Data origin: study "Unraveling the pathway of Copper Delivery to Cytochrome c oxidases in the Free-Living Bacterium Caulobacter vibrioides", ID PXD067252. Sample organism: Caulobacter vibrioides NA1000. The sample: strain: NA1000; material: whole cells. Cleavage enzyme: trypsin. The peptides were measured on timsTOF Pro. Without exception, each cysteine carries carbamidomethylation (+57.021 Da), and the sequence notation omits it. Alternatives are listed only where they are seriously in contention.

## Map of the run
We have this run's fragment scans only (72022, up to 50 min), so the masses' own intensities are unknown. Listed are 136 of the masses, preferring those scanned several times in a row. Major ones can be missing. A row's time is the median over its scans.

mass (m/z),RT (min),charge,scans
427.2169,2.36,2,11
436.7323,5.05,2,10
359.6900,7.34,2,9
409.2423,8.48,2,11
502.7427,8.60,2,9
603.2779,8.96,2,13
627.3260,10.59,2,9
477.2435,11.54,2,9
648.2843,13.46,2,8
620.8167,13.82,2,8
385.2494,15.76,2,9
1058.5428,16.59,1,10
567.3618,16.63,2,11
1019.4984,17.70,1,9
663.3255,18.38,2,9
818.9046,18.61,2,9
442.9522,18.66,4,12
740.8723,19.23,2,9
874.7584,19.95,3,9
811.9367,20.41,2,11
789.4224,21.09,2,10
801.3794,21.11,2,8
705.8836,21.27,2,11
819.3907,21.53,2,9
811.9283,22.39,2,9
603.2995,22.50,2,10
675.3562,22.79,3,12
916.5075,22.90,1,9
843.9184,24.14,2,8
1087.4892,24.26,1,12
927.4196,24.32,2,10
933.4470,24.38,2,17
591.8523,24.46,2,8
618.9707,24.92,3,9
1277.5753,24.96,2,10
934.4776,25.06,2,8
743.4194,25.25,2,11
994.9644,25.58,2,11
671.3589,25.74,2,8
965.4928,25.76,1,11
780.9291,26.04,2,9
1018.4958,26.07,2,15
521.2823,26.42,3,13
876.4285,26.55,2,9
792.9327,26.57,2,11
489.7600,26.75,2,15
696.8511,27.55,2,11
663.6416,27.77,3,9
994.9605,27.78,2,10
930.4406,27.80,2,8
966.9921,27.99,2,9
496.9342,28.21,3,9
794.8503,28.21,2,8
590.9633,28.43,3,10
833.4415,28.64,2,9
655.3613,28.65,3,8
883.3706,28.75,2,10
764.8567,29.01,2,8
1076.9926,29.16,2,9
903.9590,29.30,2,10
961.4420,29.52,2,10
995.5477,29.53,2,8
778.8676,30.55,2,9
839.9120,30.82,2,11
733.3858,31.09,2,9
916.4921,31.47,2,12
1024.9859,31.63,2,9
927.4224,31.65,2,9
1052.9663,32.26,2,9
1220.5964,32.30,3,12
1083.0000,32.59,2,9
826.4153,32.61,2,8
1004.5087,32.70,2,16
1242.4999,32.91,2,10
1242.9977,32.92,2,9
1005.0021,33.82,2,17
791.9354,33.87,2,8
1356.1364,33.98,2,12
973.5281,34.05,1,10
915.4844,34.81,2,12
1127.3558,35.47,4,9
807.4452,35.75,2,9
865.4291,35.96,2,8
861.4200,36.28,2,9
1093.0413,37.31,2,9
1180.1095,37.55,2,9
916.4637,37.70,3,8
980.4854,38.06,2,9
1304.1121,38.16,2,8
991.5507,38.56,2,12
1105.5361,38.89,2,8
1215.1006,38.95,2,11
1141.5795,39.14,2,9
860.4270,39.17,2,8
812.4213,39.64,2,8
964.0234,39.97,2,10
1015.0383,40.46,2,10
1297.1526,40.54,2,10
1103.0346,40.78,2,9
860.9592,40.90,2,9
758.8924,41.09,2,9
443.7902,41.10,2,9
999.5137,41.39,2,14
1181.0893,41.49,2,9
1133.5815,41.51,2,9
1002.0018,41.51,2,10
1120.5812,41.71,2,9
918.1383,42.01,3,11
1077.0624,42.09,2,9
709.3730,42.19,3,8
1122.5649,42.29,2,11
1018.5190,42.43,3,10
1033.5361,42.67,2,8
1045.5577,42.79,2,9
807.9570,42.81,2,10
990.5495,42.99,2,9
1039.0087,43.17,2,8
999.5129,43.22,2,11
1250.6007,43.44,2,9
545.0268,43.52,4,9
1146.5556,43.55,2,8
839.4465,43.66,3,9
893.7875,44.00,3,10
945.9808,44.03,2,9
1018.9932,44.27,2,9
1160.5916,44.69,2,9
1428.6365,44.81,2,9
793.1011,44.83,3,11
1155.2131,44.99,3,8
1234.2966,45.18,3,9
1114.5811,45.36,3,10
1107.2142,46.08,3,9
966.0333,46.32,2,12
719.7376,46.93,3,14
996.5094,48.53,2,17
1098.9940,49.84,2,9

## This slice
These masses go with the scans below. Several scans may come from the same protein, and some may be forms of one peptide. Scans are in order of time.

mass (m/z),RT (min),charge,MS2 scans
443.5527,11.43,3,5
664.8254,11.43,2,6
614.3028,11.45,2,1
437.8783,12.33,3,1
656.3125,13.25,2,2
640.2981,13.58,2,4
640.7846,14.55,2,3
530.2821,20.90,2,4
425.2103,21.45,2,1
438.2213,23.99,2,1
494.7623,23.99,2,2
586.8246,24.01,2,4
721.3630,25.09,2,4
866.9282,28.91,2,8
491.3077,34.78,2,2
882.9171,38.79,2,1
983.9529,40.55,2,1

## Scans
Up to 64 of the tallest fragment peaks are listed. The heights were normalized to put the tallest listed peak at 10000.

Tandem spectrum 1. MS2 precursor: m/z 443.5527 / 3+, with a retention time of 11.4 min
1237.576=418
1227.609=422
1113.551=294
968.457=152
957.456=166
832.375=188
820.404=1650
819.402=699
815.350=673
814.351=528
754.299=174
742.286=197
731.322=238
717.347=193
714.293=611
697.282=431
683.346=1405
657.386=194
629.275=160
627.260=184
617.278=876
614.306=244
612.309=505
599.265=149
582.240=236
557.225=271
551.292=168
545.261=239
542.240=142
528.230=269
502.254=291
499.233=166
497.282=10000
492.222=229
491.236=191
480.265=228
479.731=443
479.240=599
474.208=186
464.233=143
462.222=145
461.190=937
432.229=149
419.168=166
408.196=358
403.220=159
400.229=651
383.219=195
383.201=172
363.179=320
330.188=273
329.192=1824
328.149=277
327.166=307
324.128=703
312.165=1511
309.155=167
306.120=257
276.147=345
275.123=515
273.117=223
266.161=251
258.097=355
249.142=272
Ions assigned:
y(5)+: 497.282
y(3)+: 329.192
y(8)+: 820.404
y(3)-NH3+: 312.165
y(7)+: 683.346
int. HHAD: 461.190
int. HAD: 324.128
b(8)-NH3+: 815.350
y(4)+: 400.229
y(9)++: 479.240
b(8)-H2O+: 814.351
int. HH: 275.123
y(6)+: 612.309
y(12)+: 1227.609
int. NGVH: 408.196
y(11)+: 1113.551
y(5)++: 249.142
y(12)++: 614.306
b(5)-NH3+: 492.222
y(5)-NH3+: 480.265
b(3)+: 273.117
b(7)+: 717.347
b(5)-H2O+: 491.236
b(8)+: 832.375
y(4)-NH3+: 383.201
y(9)+: 957.456
b(6)-NH3+: 629.275
Candidate peptides:
1) TNGVHHADPAPGR, probability 99%
From: TonB-dependent receptor (CCNA_00028, A0A0H3C5S7)

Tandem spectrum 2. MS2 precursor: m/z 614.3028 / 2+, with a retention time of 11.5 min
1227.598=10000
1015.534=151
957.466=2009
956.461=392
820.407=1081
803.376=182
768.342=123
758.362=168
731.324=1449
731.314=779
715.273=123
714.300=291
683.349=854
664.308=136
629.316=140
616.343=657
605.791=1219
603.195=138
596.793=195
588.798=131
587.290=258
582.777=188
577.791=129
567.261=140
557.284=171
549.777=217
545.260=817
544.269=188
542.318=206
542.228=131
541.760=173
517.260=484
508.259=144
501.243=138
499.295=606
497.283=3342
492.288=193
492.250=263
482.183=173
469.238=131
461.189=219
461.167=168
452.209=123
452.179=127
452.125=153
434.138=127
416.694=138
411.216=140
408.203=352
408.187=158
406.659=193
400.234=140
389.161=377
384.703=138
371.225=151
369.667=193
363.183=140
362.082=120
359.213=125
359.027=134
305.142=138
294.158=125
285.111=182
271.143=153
Against scan 1, the neutral mass is about 101.05 Da lighter. Shared peaks include that scan's y(4)+, y(5)+, y(7)+, y(8)+ and y(9)+. Shifted by that mass: that scan's b(8)+ to 731.324 (b(7)+ here).
Ions assigned:
p+: 1227.598
y(5)+: 497.283
y(9)+: 957.466
b(7)+: 731.324
p-NH3++: 605.791
y(8)+: 820.407
y(7)+: 683.349
b(5)+: 545.260
b(4)+: 408.203
b(7)-NH3+: 714.300
int. HHAD: 461.189
y(8)-NH3+: 803.376
y(11)++: 557.284
b(3)+: 271.143
y(4)+: 400.234
int. GVH: 294.158
Candidate peptides:
1) NGVHHADPAPGR, probability 99%
From: TonB-dependent receptor (CCNA_00028, A0A0H3C5S7)

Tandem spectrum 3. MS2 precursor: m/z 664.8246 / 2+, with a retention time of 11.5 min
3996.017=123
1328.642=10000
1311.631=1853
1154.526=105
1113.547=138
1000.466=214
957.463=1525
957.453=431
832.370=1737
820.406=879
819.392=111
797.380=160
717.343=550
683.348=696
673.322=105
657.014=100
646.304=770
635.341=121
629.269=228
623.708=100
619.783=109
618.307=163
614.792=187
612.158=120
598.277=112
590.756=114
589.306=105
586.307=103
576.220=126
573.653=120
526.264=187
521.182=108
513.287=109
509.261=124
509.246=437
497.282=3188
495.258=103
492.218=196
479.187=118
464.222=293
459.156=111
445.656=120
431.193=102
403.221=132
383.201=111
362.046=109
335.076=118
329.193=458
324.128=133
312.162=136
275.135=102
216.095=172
Same neutral mass as scan 1, in a different charge state and at about the same time. Shared peaks include that scan's b(7)+, b(8)+, y(3)+, y(5)+, y(7)+, y(8)+, y(9)+ and y(11)+.
Ions assigned:
p+: 1328.642
y(5)+: 497.282
b(8)+: 832.370
y(9)+: 957.463
y(8)+: 820.406
b(6)+: 646.304
y(7)+: 683.348
b(7)+: 717.343
y(3)+: 329.193
b(5)+: 509.246
b(6)-NH3+: 629.269
b(10)+: 1000.466
b(5)-NH3+: 492.218
b(2)+: 216.095
a(6)+: 618.307
y(11)+: 1113.547
y(3)-NH3+: 312.162
int. HAD: 324.128
y(4)-NH3+: 383.201
b(12)+: 1154.526
Candidate peptides:
1) TNGVHHADPAPGR, probability 99%
From: TonB-dependent receptor (CCNA_00028, A0A0H3C5S7)

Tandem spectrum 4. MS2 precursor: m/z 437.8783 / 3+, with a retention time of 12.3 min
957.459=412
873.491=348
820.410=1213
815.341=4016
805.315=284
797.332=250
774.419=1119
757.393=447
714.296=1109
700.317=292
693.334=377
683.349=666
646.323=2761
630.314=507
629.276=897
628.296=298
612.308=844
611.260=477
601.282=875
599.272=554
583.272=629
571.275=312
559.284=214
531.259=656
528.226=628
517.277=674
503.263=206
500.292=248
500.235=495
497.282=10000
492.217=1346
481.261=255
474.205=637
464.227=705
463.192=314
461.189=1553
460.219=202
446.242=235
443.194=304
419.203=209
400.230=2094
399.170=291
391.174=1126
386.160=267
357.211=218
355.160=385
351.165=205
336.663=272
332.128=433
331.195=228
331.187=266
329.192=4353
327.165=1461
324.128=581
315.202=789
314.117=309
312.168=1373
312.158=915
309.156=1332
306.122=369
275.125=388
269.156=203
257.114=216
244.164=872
Against scan 3, this peptide measures about 17.02 Da lighter. Recurring here: scan 3's y(3)+, y(5)+, y(7)+, y(8)+ and y(9)+. Moved by the same mass: that scan's b(5)+ to 492.217, b(6)+ to 629.276, b(7)+ to 700.317, b(8)+ to 815.341.
Ions assigned:
y(5)+: 497.282
y(3)+: 329.192
b(8)+: 815.341
y(4)+: 400.230
int. HHAD: 461.189
a(4)+: 327.165
y(3)-NH3+: 312.168
b(5)+: 492.217
y(8)+: 820.410
int. N(-17.03)GVH: 391.174
b(6)+: 629.276
a(6)+: 601.282
y(6)+: 612.308
a(5)+: 464.227
y(7)+: 683.349
b(5)-H2O+: 474.205
int. HAD: 324.128
b(6)-H2O+: 611.260
y(9)+: 957.459
int. HH: 275.125
b(4)+: 355.160
b(7)+: 700.317
b(8)-H2O++: 399.170
b(8)-H2O+: 797.332
Candidate peptides:
1) TN(-17.03)GVHHADPAPGR, probability 70%
From: TonB-dependent receptor (CCNA_00028, A0A0H3C5S7), if the peptide is right

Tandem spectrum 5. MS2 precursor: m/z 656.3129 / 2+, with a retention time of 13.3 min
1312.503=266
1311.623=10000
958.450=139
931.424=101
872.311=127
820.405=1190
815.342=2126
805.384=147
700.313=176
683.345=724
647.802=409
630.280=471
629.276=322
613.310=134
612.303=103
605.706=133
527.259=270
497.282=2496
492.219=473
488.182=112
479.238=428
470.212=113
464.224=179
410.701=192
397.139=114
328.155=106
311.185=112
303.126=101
Ions assigned:
p+: 1311.623
y(5)+: 497.282
b(8)+: 815.342
y(8)+: 820.405
y(7)+: 683.345
b(5)+: 492.219
y(9)++: 479.238
p-NH3++: 647.802
b(6)+: 629.276
y(8)++: 410.701
a(5)+: 464.224
b(7)+: 700.313
y(6)+: 612.303
Candidate peptides:
1) TN(-17.03)GVHHADPAPGR, probability 35%
From: TonB-dependent receptor (CCNA_00028, A0A0H3C5S7), if the peptide is right

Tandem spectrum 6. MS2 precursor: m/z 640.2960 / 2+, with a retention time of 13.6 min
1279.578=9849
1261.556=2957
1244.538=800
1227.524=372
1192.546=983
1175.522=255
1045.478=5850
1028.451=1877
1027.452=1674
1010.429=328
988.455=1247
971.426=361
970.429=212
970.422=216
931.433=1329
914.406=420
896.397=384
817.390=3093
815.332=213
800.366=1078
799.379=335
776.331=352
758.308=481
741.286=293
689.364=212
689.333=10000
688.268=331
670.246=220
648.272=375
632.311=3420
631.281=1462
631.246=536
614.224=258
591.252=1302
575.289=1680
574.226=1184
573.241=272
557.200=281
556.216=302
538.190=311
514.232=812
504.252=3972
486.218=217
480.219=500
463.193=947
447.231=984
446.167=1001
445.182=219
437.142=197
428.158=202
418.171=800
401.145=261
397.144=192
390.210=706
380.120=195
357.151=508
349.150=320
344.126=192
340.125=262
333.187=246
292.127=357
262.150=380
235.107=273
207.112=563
Ions assigned:
y(9)+: 689.333
p+: 1279.578
y(13)+: 1045.478
y(6)+: 504.252
y(8)+: 632.311
y(10)+: 817.390
y(13)-NH3+: 1028.451
y(7)+: 575.289
p-H2O++: 631.281
y(11)+: 931.433
b(6)+: 591.252
y(12)+: 988.455
b(6)-NH3+: 574.226
y(10)-NH3+: 800.366
b(5)-NH3+: 446.167
y(5)+: 447.231
y(14)+: 1192.546
b(5)+: 463.193
y(13)-H2O++: 514.232
y(4)+: 390.210
a(2)+: 207.112
b(7)-NH3+: 631.246
int. GGNQ: 357.151
y(11)-NH3+: 914.406
y(2)+: 262.150
b(7)+: 648.272
y(12)-NH3+: 971.426
b(3)+: 292.127
b(9)+: 776.331
y(10)-H2O+: 799.379
b(8)-NH3+: 688.268
b(4)+: 349.150
b(2)+: 235.107
b(6)-H2O+: 573.241
y(14)-NH3+: 1175.522
y(3)+: 333.187
b(5)-H2O+: 445.182
y(12)-NH3++: 486.218
Candidate peptides:
1) SFGGNQGGAGGGASR, probability 90%
From: TonB-dependent receptor (CCNA_00028, A0A0H3C5S7)

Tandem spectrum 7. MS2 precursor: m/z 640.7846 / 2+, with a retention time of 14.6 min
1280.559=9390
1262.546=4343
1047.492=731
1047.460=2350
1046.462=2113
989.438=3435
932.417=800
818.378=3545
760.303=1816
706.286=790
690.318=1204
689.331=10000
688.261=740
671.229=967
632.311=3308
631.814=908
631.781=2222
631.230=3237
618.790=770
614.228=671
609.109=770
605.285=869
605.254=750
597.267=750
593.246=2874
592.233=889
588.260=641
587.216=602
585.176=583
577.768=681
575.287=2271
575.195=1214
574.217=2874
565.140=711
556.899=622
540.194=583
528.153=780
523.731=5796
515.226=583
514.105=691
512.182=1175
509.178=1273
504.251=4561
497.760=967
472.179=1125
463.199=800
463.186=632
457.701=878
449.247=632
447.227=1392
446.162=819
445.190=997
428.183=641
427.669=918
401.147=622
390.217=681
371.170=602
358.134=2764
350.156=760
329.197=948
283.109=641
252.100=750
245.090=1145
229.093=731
Relative to scan 6, the neutral mass is about 0.98 Da heavier. The peaks in common include scan 6's b(5)+, y(4)+, y(5)+, y(6)+, y(7)+, y(8)+ and y(9)+. Shifted by that mass: scan 6's b(6)+ to 592.233, y(10)+ to 818.378, y(11)+ to 932.417, y(12)+ to 989.438, y(13)+ to 1046.462.
Ions assigned:
y(9)+: 689.331
p+: 1280.559
y(13)++: 523.731
y(6)+: 504.251
y(10)+: 818.378
y(12)+: 989.438
y(8)+: 632.311
b(6)-H2O+: 574.217
int. GGNQ(+0.98): 358.134
y(13)+ isotope: 1047.460
y(7)+: 575.287
p-H2O++: 631.781
y(13)+: 1046.462
b(9)-NH3+: 760.303
y(5)+: 447.227
b(5)-H2O+: 445.190
b(6)+: 592.233
y(11)-H2O++: 457.701
b(5)-NH3+: 446.162
b(5)+: 463.199
y(11)+: 932.417
b(8)+: 706.286
y(14)++: 597.267
b(8)-H2O+: 688.261
int. GGN: 229.093
y(4)+: 390.217
y(14)-H2O++: 588.260
y(13)-NH3++: 515.226
Candidate peptides:
1) SFGGNQ(+0.98)GGAGGGASR, probability 99%
From: TonB-dependent receptor (CCNA_00028, A0A0H3C5S7)

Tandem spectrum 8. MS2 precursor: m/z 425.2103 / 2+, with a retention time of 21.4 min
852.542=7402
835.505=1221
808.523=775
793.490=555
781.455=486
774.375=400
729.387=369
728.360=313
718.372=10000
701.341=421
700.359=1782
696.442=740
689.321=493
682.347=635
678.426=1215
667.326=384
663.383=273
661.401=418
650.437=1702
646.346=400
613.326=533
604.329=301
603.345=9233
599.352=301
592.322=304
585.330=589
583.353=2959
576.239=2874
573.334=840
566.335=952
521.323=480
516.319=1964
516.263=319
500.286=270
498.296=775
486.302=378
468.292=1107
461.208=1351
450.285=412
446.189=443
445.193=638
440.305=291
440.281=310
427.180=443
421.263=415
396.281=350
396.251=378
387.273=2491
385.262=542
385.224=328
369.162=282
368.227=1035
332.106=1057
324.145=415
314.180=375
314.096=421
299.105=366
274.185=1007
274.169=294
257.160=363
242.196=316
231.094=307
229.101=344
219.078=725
Ions assigned:
y(6)+: 718.372
y(5)+: 603.345
b(5)+: 576.239
y(3)+: 387.273
y(4)+: 516.319
y(6)-H2O+: 700.359
int. DSE: 332.106
y(2)+: 274.185
y(4)-H2O+: 498.296
a(2)+: 219.078
int. DSEL: 445.193
y(5)-H2O+: 585.330
int. DSE-H2O: 314.096
y(6)-NH3+: 701.341
y(2)-NH3+: 257.160
Candidate peptides:
1) MDSELVR, probability 99%
From: TonB-dependent receptor (CCNA_00028, A0A0H3C5S7)

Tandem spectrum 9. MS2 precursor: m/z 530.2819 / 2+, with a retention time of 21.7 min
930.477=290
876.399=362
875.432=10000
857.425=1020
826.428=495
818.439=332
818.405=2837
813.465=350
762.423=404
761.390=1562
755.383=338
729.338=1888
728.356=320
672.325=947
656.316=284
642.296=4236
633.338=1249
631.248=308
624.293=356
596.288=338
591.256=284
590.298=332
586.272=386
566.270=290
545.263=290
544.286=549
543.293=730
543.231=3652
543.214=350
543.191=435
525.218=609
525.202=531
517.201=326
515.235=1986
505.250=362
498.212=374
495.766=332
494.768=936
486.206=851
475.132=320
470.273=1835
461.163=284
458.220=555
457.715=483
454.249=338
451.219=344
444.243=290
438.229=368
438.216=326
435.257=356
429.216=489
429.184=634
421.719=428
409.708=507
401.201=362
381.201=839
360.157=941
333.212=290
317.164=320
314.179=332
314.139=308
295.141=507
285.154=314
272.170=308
Ions assigned:
y(9)+: 875.432
y(8)+: 818.405
y(4)+: 470.273
y(7)+: 761.390
y(5)+: 633.338
y(9)-H2O+: 857.425
y(10)++: 494.768
y(7)++: 381.201
int. GAYH: 429.184
y(8)++: 409.708
b(9)+: 826.428
y(9)-H2O++: 429.216
y(8)-NH3++: 401.201
b(7)+: 590.298
y(9)++: 438.216
int. LGGG: 285.154
y(3)+: 333.212
Candidate peptides:
1) ALGGGAYHVSK, probability 99%
From: TonB-dependent receptor (CCNA_00028, A0A0H3C5S7)

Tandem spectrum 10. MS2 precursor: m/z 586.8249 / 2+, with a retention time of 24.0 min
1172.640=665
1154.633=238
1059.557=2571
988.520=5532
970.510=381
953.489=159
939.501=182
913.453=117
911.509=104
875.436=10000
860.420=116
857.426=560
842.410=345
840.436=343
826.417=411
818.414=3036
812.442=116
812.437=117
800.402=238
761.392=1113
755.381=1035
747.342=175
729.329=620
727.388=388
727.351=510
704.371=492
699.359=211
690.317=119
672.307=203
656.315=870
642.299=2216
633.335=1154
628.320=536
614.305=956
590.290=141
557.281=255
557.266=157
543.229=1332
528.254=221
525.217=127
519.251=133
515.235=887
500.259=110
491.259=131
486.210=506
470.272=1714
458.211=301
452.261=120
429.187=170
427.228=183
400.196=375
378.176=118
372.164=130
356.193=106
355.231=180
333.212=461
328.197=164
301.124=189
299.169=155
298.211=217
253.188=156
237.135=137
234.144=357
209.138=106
Against scan 9, this peptide measures about 113.09 Da heavier. The peaks in common include scan 9's y(3)+, y(4)+, y(5)+, y(7)+, y(8)+ and y(9)+. Shifted by that mass: scan 9's b(9)+ to 939.501 (b(10)+ here).
Ions assigned:
y(9)+: 875.436
y(10)+: 988.520
y(8)+: 818.414
y(11)+: 1059.557
y(4)+: 470.272
y(5)+: 633.335
y(7)+: 761.392
p+: 1172.640
y(9)-H2O+: 857.426
y(6)+: 704.371
y(3)+: 333.212
y(10)-H2O+: 970.510
int. YHV: 400.196
y(2)+: 234.144
b(9)+: 840.436
y(8)-H2O+: 800.402
b(3)+: 298.211
b(10)+: 939.501
b(4)+: 355.231
int. GAYH: 429.187
int. ALGG: 299.169
int. HV: 237.135
int. AYH: 372.164
y(4)-H2O+: 452.261
a(9)+: 812.437
int. HV-CO: 209.138
a(10)+: 911.509
Candidate peptides:
1) IALGGGAYHVSK, probability 99%
From: TonB-dependent receptor (CCNA_00028, A0A0H3C5S7)

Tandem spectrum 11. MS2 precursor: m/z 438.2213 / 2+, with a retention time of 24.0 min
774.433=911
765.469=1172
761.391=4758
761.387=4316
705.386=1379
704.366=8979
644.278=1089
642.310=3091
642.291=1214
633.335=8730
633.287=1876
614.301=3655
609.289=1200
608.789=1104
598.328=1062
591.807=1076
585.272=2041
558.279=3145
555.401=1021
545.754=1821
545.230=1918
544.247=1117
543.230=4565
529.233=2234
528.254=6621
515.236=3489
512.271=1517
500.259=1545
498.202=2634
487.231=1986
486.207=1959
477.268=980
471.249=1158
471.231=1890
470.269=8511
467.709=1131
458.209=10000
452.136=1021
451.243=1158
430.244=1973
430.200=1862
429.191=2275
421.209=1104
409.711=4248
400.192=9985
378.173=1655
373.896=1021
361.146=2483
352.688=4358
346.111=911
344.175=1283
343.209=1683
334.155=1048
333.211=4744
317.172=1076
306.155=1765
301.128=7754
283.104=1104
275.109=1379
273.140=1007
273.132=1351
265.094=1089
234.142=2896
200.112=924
Against scan 9, the neutral mass is about 184.12 Da lighter. Shared peaks include that scan's y(3)+, y(4)+, y(5)+, y(7)+ and y(8)++.
Ions assigned:
y(6)+: 704.366
y(5)+: 633.335
y(4)+: 470.269
y(7)+: 761.391
y(3)+: 333.211
b(6)+: 543.230
y(6)++: 352.688
y(8)++: 409.711
a(7)+: 614.301
a(6)+: 515.236
y(2)+: 234.142
int. YHVS: 487.231
int. AYHV: 471.231
y(6)-NH3++: 344.175
b(7)+: 642.291
y(5)++: 317.172
Candidate peptides:
1) GGGAYHVSK, probability 99%
From: TonB-dependent receptor (CCNA_00028, A0A0H3C5S7)

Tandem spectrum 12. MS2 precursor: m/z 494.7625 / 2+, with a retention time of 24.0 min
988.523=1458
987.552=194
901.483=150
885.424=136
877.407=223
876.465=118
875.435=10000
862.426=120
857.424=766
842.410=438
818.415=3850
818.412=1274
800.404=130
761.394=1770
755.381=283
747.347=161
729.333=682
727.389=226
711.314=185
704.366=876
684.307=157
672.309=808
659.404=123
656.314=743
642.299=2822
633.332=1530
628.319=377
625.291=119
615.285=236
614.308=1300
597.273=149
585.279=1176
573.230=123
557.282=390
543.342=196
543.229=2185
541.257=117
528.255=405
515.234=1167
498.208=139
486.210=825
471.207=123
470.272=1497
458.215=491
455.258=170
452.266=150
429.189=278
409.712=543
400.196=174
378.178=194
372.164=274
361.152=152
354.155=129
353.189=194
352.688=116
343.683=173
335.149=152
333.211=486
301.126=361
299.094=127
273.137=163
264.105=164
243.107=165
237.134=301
Against scan 9, the neutral mass is about 71.04 Da lighter. Shared peaks include scan 9's y(3)+, y(4)+, y(5)+, y(7)+, y(8)+, y(8)++ and y(9)+. Shifted by that mass: scan 9's b(9)+ to 755.381 (b(8)+ here).
Ions assigned:
y(9)+: 875.435
y(8)+: 818.415
y(7)+: 761.394
y(5)+: 633.332
y(4)+: 470.272
p+: 988.523
y(6)+: 704.366
y(9)-H2O+: 857.424
b(7)+: 656.314
y(8)++: 409.712
y(3)+: 333.211
b(9)+: 842.410
a(7)+: 628.319
int. HV: 237.134
b(8)+: 755.381
int. GAYH: 429.189
int. AYH: 372.164
a(8)+: 727.389
int. YHV: 400.196
y(6)-H2O++: 343.683
int. GGGA: 243.107
y(4)-H2O+: 452.266
y(8)-H2O+: 800.404
y(6)++: 352.688
Candidate peptides:
1) LGGGAYHVSK, probability 99%
From: TonB-dependent receptor (CCNA_00028, A0A0H3C5S7)

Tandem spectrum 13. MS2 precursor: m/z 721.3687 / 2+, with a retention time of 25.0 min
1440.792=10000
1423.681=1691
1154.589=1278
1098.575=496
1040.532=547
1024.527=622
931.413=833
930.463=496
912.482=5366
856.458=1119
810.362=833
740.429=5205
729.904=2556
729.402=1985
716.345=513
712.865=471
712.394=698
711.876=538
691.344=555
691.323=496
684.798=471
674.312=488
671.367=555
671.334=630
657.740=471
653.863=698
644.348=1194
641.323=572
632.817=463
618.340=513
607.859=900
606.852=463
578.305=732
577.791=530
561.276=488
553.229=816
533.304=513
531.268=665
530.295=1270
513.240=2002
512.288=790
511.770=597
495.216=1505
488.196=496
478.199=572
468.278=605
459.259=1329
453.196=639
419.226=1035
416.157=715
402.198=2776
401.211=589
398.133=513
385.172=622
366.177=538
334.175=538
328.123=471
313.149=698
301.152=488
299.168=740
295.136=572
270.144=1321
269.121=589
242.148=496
Ions assigned:
y(9)+: 912.482
y(7)+: 740.429
b(4)+: 402.198
b(5)-NH3+: 513.240
y(4)+: 459.259
b(3)-H2O+: 270.144
y(11)+: 1154.589
y(5)+: 530.295
y(8)-H2O++: 419.226
y(5)-H2O+: 512.288
int. NTP: 313.149
b(4)-NH3+: 385.172
y(10)-H2O++: 511.770
y(10)+: 1040.532
y(11)++: 577.791
int. SVN: 301.152
p-NH3++: 712.865
Candidate peptides:
1) TSVNQGDPLANTPK, probability 90%
From: TonB-dependent receptor (CCNA_00028, A0A0H3C5S7)

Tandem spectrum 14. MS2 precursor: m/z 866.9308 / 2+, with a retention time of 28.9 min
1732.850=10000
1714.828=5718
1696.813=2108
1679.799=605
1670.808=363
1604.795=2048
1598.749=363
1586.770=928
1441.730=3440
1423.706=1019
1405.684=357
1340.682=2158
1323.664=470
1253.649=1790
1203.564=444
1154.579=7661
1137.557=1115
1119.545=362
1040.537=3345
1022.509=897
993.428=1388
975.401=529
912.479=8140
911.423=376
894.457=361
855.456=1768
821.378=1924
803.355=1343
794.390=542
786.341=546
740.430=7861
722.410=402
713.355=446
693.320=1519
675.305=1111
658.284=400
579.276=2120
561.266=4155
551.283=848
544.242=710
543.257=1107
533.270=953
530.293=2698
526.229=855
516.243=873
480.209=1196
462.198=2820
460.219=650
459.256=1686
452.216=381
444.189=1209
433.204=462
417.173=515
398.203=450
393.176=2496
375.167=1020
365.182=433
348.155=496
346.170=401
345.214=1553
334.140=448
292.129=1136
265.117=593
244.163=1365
Relative to scan 13, this peptide measures about 291.12 Da heavier. Recurring here: scan 13's y(4)+, y(5)+, y(7)+, y(9)+, y(10)+ and y(11)+. Moved by the same mass: scan 13's b(4)+ to 693.320 (b(7)+ here).
Ions assigned:
p+: 1732.850
y(9)+: 912.479
y(7)+: 740.430
y(11)+: 1154.579
b(6)-H2O+: 561.266
y(14)+: 1441.730
y(10)+: 1040.537
b(5)-H2O+: 462.198
y(5)+: 530.293
b(4)+: 393.176
y(13)+: 1340.682
b(6)+: 579.276
y(15)+: 1604.795
b(8)+: 821.378
y(12)+: 1253.649
y(8)+: 855.456
y(4)+: 459.256
y(3)+: 345.214
b(7)+: 693.320
b(10)+: 993.428
y(2)+: 244.163
b(5)+: 480.209
b(3)+: 292.129
y(11)-NH3+: 1137.557
b(7)-H2O+: 675.305
b(4)-H2O+: 375.167
y(14)-H2O+: 1423.706
a(6)+: 551.283
int. YT: 265.117
y(15)-NH3++: 794.390
y(13)-NH3+: 1323.664
b(12)+: 1203.564
a(4)+: 365.182
a(5)+: 452.216
Candidate peptides:
1) GAYTSVNQGDPLANTPK, probability 99%
From: TonB-dependent receptor (CCNA_00028, A0A0H3C5S7)

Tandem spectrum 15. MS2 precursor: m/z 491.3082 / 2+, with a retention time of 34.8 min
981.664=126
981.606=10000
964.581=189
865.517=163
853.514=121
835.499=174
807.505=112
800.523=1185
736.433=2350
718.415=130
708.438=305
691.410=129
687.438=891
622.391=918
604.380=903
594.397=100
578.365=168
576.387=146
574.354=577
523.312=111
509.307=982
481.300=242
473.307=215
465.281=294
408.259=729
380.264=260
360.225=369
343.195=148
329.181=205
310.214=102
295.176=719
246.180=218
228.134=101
Ions assigned: none
Candidate peptides: no confident match

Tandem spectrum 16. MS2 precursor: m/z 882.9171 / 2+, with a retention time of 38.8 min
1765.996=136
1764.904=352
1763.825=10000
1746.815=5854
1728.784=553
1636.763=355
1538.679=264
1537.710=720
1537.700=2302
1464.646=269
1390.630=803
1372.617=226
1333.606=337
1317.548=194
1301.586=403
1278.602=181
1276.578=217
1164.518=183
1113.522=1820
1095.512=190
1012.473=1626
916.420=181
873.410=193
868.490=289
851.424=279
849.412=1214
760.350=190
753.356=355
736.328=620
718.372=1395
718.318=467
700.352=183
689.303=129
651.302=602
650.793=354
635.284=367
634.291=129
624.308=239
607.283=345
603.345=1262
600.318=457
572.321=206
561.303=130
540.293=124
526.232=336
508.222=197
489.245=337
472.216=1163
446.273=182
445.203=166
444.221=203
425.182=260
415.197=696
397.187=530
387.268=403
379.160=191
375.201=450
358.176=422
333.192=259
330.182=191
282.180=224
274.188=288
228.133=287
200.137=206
Relative to scan 8, this peptide measures about 915.41 Da heavier. Recurring here: that scan's y(2)+, y(3)+, y(5)+ and y(6)+.
Ions assigned:
y(13)+: 1537.700
y(9)+: 1113.522
y(8)+: 1012.473
y(6)+: 718.372
y(5)+: 603.345
y(7)+: 849.412
b(5)-NH3+: 472.216
y(12)+: 1390.630
b(4)-NH3+: 415.197
b(7)-NH3+: 736.328
b(3)+: 375.201
b(3)-NH3+: 358.176
y(3)+: 387.268
b(6)-NH3+: 635.284
y(14)+: 1636.763
b(7)+: 753.356
y(11)+: 1333.606
b(5)+: 489.245
y(2)+: 274.188
b(2)+: 228.133
int. FGGY: 425.182
y(12)-H2O+: 1372.617
y(10)+: 1276.578
a(2)+: 200.137
int. GGYT: 379.160
y(9)-H2O+: 1095.512
y(13)-H2O++: 760.350
b(8)+: 916.420
b(6)-H2O+: 634.291
Candidate peptides:
1) QVFGGYTYMDSELVR, probability 99%
From: TonB-dependent receptor (CCNA_00028, A0A0H3C5S7)

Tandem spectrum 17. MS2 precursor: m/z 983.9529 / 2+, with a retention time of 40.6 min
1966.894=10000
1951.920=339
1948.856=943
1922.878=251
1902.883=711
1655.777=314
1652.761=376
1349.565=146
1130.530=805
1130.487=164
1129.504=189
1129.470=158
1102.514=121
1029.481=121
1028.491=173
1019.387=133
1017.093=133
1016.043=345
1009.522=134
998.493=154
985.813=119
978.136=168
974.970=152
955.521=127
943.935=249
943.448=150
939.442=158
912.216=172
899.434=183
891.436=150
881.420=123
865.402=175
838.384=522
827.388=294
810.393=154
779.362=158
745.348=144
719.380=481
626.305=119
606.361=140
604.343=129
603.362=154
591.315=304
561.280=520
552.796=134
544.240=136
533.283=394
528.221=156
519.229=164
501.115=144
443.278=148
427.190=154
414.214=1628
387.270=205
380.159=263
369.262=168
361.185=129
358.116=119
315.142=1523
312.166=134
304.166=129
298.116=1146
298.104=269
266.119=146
Ions assigned:
p+: 1966.894
b(3)+: 414.214
b(2)+: 315.142
b(2)-NH3+: 298.116
b(7)+: 838.384
b(4)+: 561.280
a(4)+: 533.283
y(14)+: 1652.761
y(3)+: 387.270
y(9)+: 1129.504
y(7)+: 865.402
y(8)+: 1028.491
y(3)-H2O+: 369.262
b(8)+: 939.442
a(7)+: 810.393
int. VFG: 304.166
int. VFGG: 361.185
b(9)+: 1102.514
Candidate peptides:
1) WQVFGGYTYM(+15.99)DSELVR, probability 90%
From: TonB-dependent receptor (CCNA_00028, A0A0H3C5S7)

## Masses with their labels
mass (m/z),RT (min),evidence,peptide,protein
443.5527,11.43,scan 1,TNGVHHADPAPGR,TonB-dependent receptor (A0A0H3C5S7)
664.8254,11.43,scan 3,TNGVHHADPAPGR,TonB-dependent receptor (A0A0H3C5S7)
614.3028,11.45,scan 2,NGVHHADPAPGR,TonB-dependent receptor (A0A0H3C5S7)
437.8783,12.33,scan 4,TN(-17.03)GVHHADPAPGR (uncertain),"TonB-dependent receptor (A0A0H3C5S7), if the peptide is right"
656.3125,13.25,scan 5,TN(-17.03)GVHHADPAPGR (only a guess),"TonB-dependent receptor (A0A0H3C5S7), if the peptide is right"
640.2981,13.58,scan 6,SFGGNQGGAGGGASR,TonB-dependent receptor (A0A0H3C5S7)
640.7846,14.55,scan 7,SFGGNQ(+0.98)GGAGGGASR,TonB-dependent receptor (A0A0H3C5S7)
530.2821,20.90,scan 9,ALGGGAYHVSK,TonB-dependent receptor (A0A0H3C5S7)
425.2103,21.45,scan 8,MDSELVR,TonB-dependent receptor (A0A0H3C5S7)
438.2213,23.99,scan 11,GGGAYHVSK,TonB-dependent receptor (A0A0H3C5S7)
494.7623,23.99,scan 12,LGGGAYHVSK,TonB-dependent receptor (A0A0H3C5S7)
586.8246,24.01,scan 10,IALGGGAYHVSK,TonB-dependent receptor (A0A0H3C5S7)
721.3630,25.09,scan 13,TSVNQGDPLANTPK,TonB-dependent receptor (A0A0H3C5S7)
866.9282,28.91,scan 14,GAYTSVNQGDPLANTPK,TonB-dependent receptor (A0A0H3C5S7)
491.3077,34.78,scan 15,no label,-
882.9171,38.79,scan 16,QVFGGYTYMDSELVR,TonB-dependent receptor (A0A0H3C5S7)
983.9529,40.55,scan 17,WQVFGGYTYM(+15.99)DSELVR,TonB-dependent receptor (A0A0H3C5S7)

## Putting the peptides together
- Scans 1, 2, 3, 6, 7, 8, 9, 10, 11, 12, 13, 14, 16 and 17: 12 peptides of TonB-dependent receptor (CCNA_00028, A0A0H3C5S7). These scans cover residues 639-671, 686-712 and 751-763 of its 773 residues. Scans 4 and 5 may belong here too.